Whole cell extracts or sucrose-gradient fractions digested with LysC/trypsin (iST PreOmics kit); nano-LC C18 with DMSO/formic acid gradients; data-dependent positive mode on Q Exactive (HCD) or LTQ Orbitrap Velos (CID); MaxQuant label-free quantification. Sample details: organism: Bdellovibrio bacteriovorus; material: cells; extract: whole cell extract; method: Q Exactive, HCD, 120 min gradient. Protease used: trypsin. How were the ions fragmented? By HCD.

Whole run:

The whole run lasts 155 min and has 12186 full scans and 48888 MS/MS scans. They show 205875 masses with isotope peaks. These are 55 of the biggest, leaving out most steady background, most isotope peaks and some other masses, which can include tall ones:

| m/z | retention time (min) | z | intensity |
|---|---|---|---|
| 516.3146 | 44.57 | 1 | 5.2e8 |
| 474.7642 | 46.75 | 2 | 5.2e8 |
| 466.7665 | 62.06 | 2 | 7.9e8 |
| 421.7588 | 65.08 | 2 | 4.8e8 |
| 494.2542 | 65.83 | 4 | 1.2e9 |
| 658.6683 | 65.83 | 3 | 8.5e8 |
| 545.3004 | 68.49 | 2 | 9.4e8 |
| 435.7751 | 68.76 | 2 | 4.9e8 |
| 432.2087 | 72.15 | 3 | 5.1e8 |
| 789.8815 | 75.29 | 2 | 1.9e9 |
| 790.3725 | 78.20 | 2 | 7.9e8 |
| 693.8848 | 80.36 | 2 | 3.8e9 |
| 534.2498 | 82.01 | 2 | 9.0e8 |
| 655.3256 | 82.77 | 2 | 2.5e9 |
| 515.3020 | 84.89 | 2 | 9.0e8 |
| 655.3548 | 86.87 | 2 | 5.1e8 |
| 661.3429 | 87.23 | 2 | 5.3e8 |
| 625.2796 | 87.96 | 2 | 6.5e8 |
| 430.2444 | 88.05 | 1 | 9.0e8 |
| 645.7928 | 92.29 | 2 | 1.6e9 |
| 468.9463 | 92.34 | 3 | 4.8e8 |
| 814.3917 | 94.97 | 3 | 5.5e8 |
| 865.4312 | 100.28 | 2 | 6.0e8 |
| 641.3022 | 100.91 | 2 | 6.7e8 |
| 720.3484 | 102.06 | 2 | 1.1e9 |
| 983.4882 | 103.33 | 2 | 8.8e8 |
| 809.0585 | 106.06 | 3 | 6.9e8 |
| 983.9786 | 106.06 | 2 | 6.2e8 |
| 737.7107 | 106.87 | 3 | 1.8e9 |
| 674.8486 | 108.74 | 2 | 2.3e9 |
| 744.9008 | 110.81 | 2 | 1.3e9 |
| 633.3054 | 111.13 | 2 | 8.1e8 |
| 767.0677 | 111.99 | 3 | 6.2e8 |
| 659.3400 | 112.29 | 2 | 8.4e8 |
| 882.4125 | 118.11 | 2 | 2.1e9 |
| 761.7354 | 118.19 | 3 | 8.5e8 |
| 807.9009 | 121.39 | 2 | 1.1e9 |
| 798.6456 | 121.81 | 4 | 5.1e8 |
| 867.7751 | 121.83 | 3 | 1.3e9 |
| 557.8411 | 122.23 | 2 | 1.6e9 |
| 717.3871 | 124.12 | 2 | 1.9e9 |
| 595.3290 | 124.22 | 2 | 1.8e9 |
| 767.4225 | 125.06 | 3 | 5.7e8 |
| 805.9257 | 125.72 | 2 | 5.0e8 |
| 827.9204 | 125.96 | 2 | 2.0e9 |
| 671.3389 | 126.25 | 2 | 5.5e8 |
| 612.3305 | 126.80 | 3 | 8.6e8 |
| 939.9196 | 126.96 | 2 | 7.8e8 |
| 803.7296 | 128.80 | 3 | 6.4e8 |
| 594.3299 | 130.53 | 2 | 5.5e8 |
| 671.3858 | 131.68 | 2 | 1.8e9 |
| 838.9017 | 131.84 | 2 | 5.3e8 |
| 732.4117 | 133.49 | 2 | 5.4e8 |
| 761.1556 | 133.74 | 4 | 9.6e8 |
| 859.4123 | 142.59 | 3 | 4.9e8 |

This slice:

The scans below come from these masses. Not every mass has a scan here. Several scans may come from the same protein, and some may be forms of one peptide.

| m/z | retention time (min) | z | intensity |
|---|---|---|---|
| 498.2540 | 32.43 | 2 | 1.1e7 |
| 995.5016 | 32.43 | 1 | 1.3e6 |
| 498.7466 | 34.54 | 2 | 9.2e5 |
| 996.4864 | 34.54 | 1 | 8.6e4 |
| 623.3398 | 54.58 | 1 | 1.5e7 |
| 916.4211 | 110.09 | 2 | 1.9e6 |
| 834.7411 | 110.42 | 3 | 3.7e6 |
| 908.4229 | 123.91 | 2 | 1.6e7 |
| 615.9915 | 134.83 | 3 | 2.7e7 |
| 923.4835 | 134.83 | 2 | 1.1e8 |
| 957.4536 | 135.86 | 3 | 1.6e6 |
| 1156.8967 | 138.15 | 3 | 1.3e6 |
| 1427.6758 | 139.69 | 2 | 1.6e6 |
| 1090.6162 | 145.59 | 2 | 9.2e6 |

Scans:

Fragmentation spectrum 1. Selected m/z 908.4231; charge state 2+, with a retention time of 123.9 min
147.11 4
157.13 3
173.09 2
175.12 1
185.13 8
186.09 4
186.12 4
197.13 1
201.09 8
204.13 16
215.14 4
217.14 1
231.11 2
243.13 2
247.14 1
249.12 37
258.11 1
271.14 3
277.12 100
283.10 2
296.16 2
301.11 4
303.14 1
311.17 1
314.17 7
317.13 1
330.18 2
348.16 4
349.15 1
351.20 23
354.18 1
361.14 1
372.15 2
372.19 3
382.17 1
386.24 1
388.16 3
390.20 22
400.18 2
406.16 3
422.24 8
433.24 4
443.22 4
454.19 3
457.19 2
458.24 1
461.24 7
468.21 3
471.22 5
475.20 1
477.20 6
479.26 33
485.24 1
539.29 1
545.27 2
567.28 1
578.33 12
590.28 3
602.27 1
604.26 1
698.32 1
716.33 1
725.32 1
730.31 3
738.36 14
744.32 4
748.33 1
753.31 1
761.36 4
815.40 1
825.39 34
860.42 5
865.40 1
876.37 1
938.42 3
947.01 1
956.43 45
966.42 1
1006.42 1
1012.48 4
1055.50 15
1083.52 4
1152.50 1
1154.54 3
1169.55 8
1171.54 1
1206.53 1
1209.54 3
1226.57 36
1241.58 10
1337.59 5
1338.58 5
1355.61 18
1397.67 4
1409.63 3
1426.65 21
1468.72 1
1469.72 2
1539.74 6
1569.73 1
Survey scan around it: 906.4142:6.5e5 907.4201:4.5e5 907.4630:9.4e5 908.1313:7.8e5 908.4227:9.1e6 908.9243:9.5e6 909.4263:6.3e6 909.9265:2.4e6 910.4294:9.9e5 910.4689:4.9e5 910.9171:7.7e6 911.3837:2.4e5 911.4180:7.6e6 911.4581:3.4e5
Fragment ions: {"147.11": "y1", "204.13": "y2", "351.20": "y3", "422.24": "y4", "479.26": "y5", "578.33": "y6", "738.36": "y7", "825.39": "y8", "956.43": "y9", "1055.50": "y10", "1169.55": "y11", "1226.57": "y12", "1355.61": "y13", "1426.65": "y14", "1539.74": "y15", "277.12": "b2", "390.20": "b3", "461.24": "b4", "590.28": "b5", "860.42": "b8", "1337.59": "b12", "186.12": "y2-H2O", "938.42": "y9-H2O", "1209.54": "y12-NH3", "1338.58": "y13-NH3", "1409.63": "y14-NH3", "372.19": "b3-H2O", "744.32": "b7-NH3", "249.12": "a2", "433.24": "a4", "157.13": "internal IA-CO", "173.09": "internal AE-CO", "185.13": "internal IA", "201.09": "internal AE", "215.14": "internal EI-CO", "231.11": "internal VM", "243.13": "internal EI", "258.11": "internal AEG", "271.14": "internal GNV", "283.10": "internal EGN-H2O", "296.16": "internal EIA-H2O", "301.11": "internal EGN", "314.17": "internal EIA", "317.13": "internal C(cam)VG", "372.15": "internal AEGN", "388.16": "internal C(cam)VGA", "400.18": "internal EGNV"}
Peptide candidates:
- FEIAEGNVMSC(cam)VGAFGK (almost certain)

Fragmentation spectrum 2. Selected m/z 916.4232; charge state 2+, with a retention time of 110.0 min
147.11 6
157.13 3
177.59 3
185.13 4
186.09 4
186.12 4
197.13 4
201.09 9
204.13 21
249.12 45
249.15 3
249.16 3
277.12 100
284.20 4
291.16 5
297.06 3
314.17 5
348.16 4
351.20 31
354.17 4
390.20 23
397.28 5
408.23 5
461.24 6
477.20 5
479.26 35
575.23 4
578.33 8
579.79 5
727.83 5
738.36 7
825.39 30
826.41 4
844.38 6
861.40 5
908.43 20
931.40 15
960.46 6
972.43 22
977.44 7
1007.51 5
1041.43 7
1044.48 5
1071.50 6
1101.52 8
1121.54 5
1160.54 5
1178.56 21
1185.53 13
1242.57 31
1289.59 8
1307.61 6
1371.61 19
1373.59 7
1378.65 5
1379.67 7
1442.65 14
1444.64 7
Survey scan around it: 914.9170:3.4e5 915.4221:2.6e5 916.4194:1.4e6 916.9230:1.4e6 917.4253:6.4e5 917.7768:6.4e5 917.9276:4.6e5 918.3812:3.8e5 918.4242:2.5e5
Against scan 1, the neutral mass is about 16.00 Da heavier. Shared peaks include scan 1's b4, y1, y2, y3, y5, y6, y7 and y8. Shifted by that mass: that scan's y9 to 972.43, y10 to 1071.50, y11 to 1185.53, y12 to 1242.57, y13 to 1371.61.
Fragment ions: {"147.11": "y1", "204.13": "y2", "351.20": "y3", "479.26": "y5", "578.33": "y6", "738.36": "y7", "825.39": "y8", "972.43": "y9", "1071.50": "y10", "1185.53": "y11", "1242.57": "y12", "1371.61": "y13", "1442.65": "y14", "277.12": "b2", "390.20": "b3", "461.24": "b4", "186.12": "y2-H2O", "908.43": "y9-CH4SO", "1121.54": "y11-CH4SO", "1178.56": "y12-CH4SO", "1307.61": "y13-CH4SO", "1378.65": "y14-CH4SO", "1289.59": "b12-CH4SO", "249.12": "a2", "157.13": "internal IA-CO", "185.13": "internal IA", "201.09": "internal AE", "314.17": "internal EIA"}
Peptide candidates:
- FEIAEGNVM(ox)SC(cam)VGAFGK (almost certain)

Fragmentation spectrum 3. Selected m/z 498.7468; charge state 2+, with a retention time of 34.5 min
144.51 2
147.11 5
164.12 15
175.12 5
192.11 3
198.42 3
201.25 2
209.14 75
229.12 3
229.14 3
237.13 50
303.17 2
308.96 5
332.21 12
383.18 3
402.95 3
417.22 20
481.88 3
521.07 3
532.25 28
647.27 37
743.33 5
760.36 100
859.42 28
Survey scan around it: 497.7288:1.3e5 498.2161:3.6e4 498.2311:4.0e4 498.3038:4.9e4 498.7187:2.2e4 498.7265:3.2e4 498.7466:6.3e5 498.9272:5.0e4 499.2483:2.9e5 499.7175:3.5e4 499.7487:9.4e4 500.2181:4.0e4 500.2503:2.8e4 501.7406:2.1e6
Fragment ions: {"175.12": "y1", "303.17": "y3", "417.22": "y4", "532.25": "y5", "647.27": "y6", "760.36": "y7", "859.42": "y8", "237.13": "b2", "383.18": "b7 2+", "743.33": "y7-NH3", "332.21": "b3-H2O", "209.14": "a2", "229.12": "internal LN(deam)"}
Peptide candidates:
- HVLN(deam)DNAGR (almost certain)

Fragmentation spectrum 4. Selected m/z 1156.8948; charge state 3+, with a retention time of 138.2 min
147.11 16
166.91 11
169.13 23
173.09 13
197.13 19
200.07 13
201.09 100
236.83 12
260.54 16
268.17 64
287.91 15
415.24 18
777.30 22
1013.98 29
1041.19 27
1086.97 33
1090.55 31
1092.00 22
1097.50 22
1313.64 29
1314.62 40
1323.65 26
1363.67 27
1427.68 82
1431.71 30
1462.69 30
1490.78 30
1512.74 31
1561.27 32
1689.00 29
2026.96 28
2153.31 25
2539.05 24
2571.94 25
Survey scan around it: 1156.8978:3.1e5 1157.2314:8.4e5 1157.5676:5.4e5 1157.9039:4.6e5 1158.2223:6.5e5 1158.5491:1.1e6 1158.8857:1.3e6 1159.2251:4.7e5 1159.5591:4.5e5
Fragment ions: none made
Peptide candidates: not identified

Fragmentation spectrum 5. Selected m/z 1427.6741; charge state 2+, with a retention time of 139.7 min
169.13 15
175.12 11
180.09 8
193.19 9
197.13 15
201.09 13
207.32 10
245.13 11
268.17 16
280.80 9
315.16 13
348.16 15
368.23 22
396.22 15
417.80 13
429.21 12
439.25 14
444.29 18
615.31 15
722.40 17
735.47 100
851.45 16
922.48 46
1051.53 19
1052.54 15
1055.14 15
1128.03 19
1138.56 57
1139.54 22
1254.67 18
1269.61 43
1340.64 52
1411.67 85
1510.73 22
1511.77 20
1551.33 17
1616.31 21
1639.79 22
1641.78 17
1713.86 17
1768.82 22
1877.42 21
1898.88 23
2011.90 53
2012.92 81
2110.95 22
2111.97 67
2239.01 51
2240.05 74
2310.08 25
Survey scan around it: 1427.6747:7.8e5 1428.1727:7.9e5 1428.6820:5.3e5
Fragment ions: {"175.12": "y1", "444.29": "y4", "722.40": "y6", "851.45": "y7", "922.48": "y8", "1051.53": "y9", "1138.56": "y10", "1269.61": "y11", "1340.64": "y12", "1411.67": "y13", "1510.73": "y14", "1639.79": "y15", "1768.82": "y16", "2011.90": "y18", "2110.95": "y19", "2239.01": "y21", "2310.08": "y22", "201.09": "b2", "348.16": "b3", "615.31": "b6", "169.13": "internal PV-CO", "197.13": "internal PV", "245.13": "internal FP", "268.17": "internal PVA", "396.22": "internal PVAGA", "2111.97": "y19 iso1"}
Peptide candidates:
- AEFPVAGAVNEEEVAAMSEAEMFAVVR picked at isotope +1 (highly likely)

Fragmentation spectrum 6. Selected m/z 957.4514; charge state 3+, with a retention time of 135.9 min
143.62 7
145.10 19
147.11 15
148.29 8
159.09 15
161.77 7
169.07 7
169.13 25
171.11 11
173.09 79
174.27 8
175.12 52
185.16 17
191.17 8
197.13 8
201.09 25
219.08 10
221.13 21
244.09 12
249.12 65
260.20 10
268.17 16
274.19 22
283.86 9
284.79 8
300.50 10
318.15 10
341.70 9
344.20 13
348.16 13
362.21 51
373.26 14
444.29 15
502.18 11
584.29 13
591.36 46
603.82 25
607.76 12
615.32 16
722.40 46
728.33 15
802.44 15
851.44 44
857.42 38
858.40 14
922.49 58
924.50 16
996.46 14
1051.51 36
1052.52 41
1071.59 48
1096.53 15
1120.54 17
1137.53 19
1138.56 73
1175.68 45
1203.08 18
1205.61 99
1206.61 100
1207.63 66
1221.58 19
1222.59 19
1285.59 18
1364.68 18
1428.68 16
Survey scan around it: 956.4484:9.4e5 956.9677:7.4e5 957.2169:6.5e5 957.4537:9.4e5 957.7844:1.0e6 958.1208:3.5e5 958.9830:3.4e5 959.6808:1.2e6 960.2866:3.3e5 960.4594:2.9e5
Fragment ions: {"175.12": "y1", "274.19": "y2", "373.26": "y3", "444.29": "y4", "591.36": "y5", "722.40": "y6", "851.44": "y7", "922.49": "y8", "1051.51": "y9", "1138.56": "y10", "1285.59": "y11", "201.09": "b2", "348.16": "b3", "615.32": "b6", "1120.54": "y10-H2O", "173.09": "a2", "268.17": "internal PVA", "344.20": "internal FPV", "502.18": "internal NEEE", "1052.52": "y9 iso1"}
Peptide candidates:
- AEFPVAGAVNEEEVAAM(ox)SEAEMFAVVR picked at isotope +1 (highly likely)

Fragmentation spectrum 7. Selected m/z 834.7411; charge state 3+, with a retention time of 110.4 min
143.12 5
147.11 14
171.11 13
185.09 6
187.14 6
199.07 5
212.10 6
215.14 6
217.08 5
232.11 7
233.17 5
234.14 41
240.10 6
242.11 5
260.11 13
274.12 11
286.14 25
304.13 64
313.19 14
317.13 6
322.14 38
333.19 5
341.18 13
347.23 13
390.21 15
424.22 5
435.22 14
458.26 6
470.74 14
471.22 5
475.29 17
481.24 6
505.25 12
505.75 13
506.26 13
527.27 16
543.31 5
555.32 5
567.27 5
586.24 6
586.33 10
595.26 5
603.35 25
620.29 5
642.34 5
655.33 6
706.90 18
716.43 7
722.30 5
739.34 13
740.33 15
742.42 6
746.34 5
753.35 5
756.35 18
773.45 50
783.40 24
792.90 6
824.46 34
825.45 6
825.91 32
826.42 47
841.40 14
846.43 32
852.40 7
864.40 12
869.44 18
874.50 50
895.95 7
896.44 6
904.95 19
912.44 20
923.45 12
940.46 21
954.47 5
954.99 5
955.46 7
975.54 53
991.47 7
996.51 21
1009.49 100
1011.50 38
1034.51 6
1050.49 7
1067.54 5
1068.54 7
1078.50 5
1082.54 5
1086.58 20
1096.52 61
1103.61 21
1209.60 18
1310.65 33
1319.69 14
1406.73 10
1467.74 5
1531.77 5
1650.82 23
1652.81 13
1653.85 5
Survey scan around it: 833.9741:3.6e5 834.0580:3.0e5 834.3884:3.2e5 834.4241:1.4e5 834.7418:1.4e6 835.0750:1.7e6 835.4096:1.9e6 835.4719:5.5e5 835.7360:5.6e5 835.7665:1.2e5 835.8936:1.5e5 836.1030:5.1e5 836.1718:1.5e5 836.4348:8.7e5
Fragment ions: {"147.11": "y1", "333.19": "y2", "390.21": "y3", "527.27": "y4", "655.33": "y5", "783.40": "y7", "912.44": "y8", "1009.49": "y9", "505.25": "y9 2+", "1096.52": "y10", "1209.60": "y11", "1310.65": "y12", "1650.82": "y16", "825.91": "y16 2+", "904.95": "y18 2+", "954.47": "y19 2+", "1034.51": "y20 2+", "322.14": "b3", "435.22": "b4", "595.26": "b5", "852.40": "b8", "991.47": "y9-H2O", "1078.50": "y10-H2O", "895.95": "y18-H2O 2+", "896.44": "y18-NH3 2+", "1082.54": "y21-NH3 2+", "304.13": "b3-H2O", "242.11": "internal PSG", "286.14": "internal TPS", "317.13": "internal C(cam)VG", "341.18": "internal PSGV", "555.32": "internal PSGVTL", "505.75": "y9 2+ iso1", "826.42": "y16 2+ iso1"}
Peptide candidates:
- SSFIC(cam)VGTPSGVTLSPEGAQHGWK (almost certain)

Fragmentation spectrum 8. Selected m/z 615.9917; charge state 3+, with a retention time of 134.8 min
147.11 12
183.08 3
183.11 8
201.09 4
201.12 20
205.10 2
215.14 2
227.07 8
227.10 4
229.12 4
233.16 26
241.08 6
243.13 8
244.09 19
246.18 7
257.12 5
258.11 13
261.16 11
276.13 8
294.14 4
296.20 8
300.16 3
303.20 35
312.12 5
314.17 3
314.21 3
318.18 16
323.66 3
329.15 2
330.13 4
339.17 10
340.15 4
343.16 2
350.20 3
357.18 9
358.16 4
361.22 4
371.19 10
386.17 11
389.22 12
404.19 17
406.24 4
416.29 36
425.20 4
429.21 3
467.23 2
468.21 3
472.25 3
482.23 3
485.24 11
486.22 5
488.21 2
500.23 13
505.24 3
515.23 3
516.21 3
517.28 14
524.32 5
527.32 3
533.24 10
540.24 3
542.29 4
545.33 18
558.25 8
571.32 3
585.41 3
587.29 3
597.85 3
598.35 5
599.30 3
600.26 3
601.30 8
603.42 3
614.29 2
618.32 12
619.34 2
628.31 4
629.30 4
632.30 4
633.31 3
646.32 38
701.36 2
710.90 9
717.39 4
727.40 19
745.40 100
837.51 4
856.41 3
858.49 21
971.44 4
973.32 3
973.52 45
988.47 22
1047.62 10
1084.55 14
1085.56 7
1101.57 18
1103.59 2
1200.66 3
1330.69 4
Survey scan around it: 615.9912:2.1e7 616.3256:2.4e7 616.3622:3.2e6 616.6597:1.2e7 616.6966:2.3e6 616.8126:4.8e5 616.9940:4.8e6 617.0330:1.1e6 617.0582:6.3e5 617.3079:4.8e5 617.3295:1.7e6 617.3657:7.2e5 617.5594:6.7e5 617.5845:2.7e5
Fragment ions: {"147.11": "y1", "246.18": "y2", "303.20": "y3", "416.29": "y4", "545.33": "y5", "745.40": "y7", "858.49": "y8", "973.52": "y9", "261.16": "b2", "318.18": "b3", "389.22": "b4", "517.28": "b5", "646.32": "b6", "988.47": "b9", "527.32": "y5-H2O", "727.40": "y7-H2O", "542.29": "y10-H2O 2+", "628.31": "b6-H2O", "629.30": "b6-NH3", "971.44": "b9-NH3", "233.16": "a2", "361.22": "a4", "618.32": "a6", "183.08": "internal EA-H2O", "201.09": "internal EA", "201.12": "internal EV-CO", "205.10": "internal FG", "215.14": "internal IE-CO", "229.12": "internal EV", "243.13": "internal IE", "244.09": "internal QD", "257.12": "internal GAQ", "258.11": "internal QE", "276.13": "internal FGA", "312.12": "internal EAE-H2O", "314.17": "internal IEA", "329.15": "internal AQE", "330.13": "internal EAE", "339.17": "internal QEV-H2O", "343.16": "internal VQD", "357.18": "internal QEV", "371.19": "internal AELG", "386.17": "internal GAQE", "404.19": "internal FGAQ", "485.24": "internal QEVQ"}
Peptide candidates:
- IFGAQEVQDIEAELGVK (almost certain)

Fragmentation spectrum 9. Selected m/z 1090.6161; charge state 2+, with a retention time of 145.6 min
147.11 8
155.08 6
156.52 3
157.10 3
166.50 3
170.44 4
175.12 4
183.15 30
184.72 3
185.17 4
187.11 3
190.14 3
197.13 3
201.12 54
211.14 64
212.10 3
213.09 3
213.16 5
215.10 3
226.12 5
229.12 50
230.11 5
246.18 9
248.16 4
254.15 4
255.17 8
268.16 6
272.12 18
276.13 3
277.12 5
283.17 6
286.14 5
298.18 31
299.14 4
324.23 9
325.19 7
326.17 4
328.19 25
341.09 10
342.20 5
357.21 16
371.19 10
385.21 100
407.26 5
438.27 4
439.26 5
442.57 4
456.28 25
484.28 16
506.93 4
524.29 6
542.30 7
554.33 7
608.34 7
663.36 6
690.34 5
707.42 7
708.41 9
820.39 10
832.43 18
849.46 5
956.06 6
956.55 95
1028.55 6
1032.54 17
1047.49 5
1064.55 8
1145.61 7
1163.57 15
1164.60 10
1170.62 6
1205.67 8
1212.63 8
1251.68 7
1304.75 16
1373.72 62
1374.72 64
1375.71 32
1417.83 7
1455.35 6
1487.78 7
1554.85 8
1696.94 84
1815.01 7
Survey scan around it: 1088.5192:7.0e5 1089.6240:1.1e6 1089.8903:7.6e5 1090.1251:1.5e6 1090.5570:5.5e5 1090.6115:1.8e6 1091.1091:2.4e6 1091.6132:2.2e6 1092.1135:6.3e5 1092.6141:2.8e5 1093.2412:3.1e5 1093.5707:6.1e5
Fragment ions: {"147.11": "y1", "407.26": "y3", "554.33": "y4", "832.43": "y6", "1032.54": "y8", "1163.57": "y9", "1373.72": "y11", "1696.94": "y14", "229.12": "b2", "328.19": "b3", "385.21": "b4", "484.28": "b5", "201.12": "a2", "357.21": "a4", "456.28": "a5", "254.15": "internal GVP", "324.23": "internal PII", "542.30": "internal PLMTV", "1374.72": "y11 iso1"}
Peptide candidates:
- DIVGVPIIPLMTVYDFFLK (highly likely)

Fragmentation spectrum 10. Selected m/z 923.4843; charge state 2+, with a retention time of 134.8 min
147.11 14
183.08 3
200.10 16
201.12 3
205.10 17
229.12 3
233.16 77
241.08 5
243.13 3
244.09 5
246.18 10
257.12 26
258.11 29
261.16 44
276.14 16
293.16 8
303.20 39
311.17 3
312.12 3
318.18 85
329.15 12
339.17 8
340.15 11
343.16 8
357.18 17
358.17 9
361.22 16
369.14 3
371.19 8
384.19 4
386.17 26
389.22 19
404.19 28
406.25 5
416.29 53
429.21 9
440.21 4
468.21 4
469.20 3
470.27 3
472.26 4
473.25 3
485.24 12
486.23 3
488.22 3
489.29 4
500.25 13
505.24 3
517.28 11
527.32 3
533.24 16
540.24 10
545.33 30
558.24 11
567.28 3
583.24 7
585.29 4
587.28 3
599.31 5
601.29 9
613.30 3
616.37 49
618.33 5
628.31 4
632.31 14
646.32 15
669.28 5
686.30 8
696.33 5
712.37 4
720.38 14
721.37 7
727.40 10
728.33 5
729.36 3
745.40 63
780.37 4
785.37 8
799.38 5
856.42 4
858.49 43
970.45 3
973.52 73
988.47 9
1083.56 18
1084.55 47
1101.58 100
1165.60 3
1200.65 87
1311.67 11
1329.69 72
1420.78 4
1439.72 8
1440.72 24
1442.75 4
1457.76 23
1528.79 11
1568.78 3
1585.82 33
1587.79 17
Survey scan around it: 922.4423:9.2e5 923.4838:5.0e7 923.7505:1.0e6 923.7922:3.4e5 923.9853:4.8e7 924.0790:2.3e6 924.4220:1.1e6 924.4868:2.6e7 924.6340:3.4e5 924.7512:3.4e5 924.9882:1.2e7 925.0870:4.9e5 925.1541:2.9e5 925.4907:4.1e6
The same neutral mass as scan 8, in a different charge state and at about the same time. The peaks in common include scan 8's y1, y2, y3, y4, y5, y7, y8 and y9.
Fragment ions: {"147.11": "y1", "246.18": "y2", "303.20": "y3", "416.29": "y4", "545.33": "y5", "616.37": "y6", "745.40": "y7", "858.49": "y8", "973.52": "y9", "1101.58": "y10", "1200.65": "y11", "1329.69": "y12", "1457.76": "y13", "1528.79": "y14", "1585.82": "y15", "261.16": "b2", "318.18": "b3", "389.22": "b4", "517.28": "b5", "646.32": "b6", "988.47": "b9", "527.32": "y5-H2O", "727.40": "y7-H2O", "1084.55": "y10-NH3", "1311.67": "y12-H2O", "1439.72": "y13-H2O", "1440.72": "y13-NH3", "720.38": "y13-H2O 2+", "1568.78": "y15-NH3", "500.25": "b5-NH3", "628.31": "b6-H2O", "856.42": "b8-NH3", "970.45": "b9-H2O", "233.16": "a2", "361.22": "a4", "489.29": "a5", "618.33": "a6", "200.10": "internal AQ", "201.12": "internal EV-CO", "205.10": "internal FG", "229.12": "internal EV", "243.13": "internal IE", "244.09": "internal QD", "257.12": "internal GAQ", "258.11": "internal QE", "276.14": "internal FGA", "329.15": "internal AQE", "339.17": "internal QEV-H2O", "343.16": "internal VQD", "357.18": "internal QEV", "371.19": "internal AELG", "386.17": "internal GAQE", "404.19": "internal FGAQ", "485.24": "internal QEVQ"}
Peptide candidates:
- IFGAQEVQDIEAELGVK (almost certain)

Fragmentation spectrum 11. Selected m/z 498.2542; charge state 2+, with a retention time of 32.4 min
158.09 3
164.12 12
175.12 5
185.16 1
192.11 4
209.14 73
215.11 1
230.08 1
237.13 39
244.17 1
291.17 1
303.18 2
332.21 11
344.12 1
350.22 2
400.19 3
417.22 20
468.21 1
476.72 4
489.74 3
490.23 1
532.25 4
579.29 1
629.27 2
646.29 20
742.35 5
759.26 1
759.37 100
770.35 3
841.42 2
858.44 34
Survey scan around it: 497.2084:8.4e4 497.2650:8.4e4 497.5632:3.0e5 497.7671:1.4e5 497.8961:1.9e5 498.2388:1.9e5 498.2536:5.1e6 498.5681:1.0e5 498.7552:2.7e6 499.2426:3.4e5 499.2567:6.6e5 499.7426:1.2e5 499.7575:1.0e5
Relative to scan 3, this peptide measures about 0.99 Da lighter. The peaks in common include that scan's b2, y1, y3, y4 and y5. Shifted by that mass: scan 3's y6 to 646.29, y7 to 759.37, y8 to 858.44.
Fragment ions: {"175.12": "y1", "303.18": "y3", "417.22": "y4", "532.25": "y5", "646.29": "y6", "759.37": "y7", "858.44": "y8", "237.13": "b2", "350.22": "b3", "579.29": "b5", "158.09": "y1-NH3", "215.11": "y2-NH3", "400.19": "y4-NH3", "629.27": "y6-NH3", "742.35": "y7-NH3", "841.42": "y8-NH3", "332.21": "b3-H2O", "209.14": "a2", "489.74": "parent-NH3 2+", "230.08": "internal ND", "344.12": "internal NDN"}
Peptide candidates:
- HVLNDNAGR (almost certain)

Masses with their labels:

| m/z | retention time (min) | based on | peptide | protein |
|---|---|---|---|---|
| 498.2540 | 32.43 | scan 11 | HVLNDNAGR | ace |
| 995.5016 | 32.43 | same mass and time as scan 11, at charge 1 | HVLNDNAGR | ace |
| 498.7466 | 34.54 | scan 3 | HVLN(deam)DNAGR | ace |
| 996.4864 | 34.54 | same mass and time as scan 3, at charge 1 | HVLN(deam)DNAGR | ace |
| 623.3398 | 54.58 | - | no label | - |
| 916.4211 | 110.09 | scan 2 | FEIAEGNVM(ox)SC(cam)VGAFGK | ace |
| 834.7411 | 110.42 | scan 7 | SSFIC(cam)VGTPSGVTLSPEGAQHGWK | ace |
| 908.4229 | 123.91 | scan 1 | FEIAEGNVMSC(cam)VGAFGK | ace |
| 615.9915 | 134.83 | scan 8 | IFGAQEVQDIEAELGVK | ace |
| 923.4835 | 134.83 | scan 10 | IFGAQEVQDIEAELGVK | ace |
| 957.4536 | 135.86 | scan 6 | AEFPVAGAVNEEEVAAM(ox)SEAEMFAVVR picked at isotope +1 | ace |
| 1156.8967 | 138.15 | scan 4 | no label | - |
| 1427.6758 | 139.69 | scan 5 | AEFPVAGAVNEEEVAAMSEAEMFAVVR picked at isotope +1 | ace |
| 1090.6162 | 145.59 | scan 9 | DIVGVPIIPLMTVYDFFLK | ace |

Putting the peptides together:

- Scans 1, 2, 3, 5, 6, 7, 8, 9, 10 and 11: 6 peptides of Pyruvate dehydrogenase E1 component (ace, Q6MQR6). These scans cover residues 518-534, 554-570, 573-591, 605-628, 658-666 and 704-730 of its 938 residues.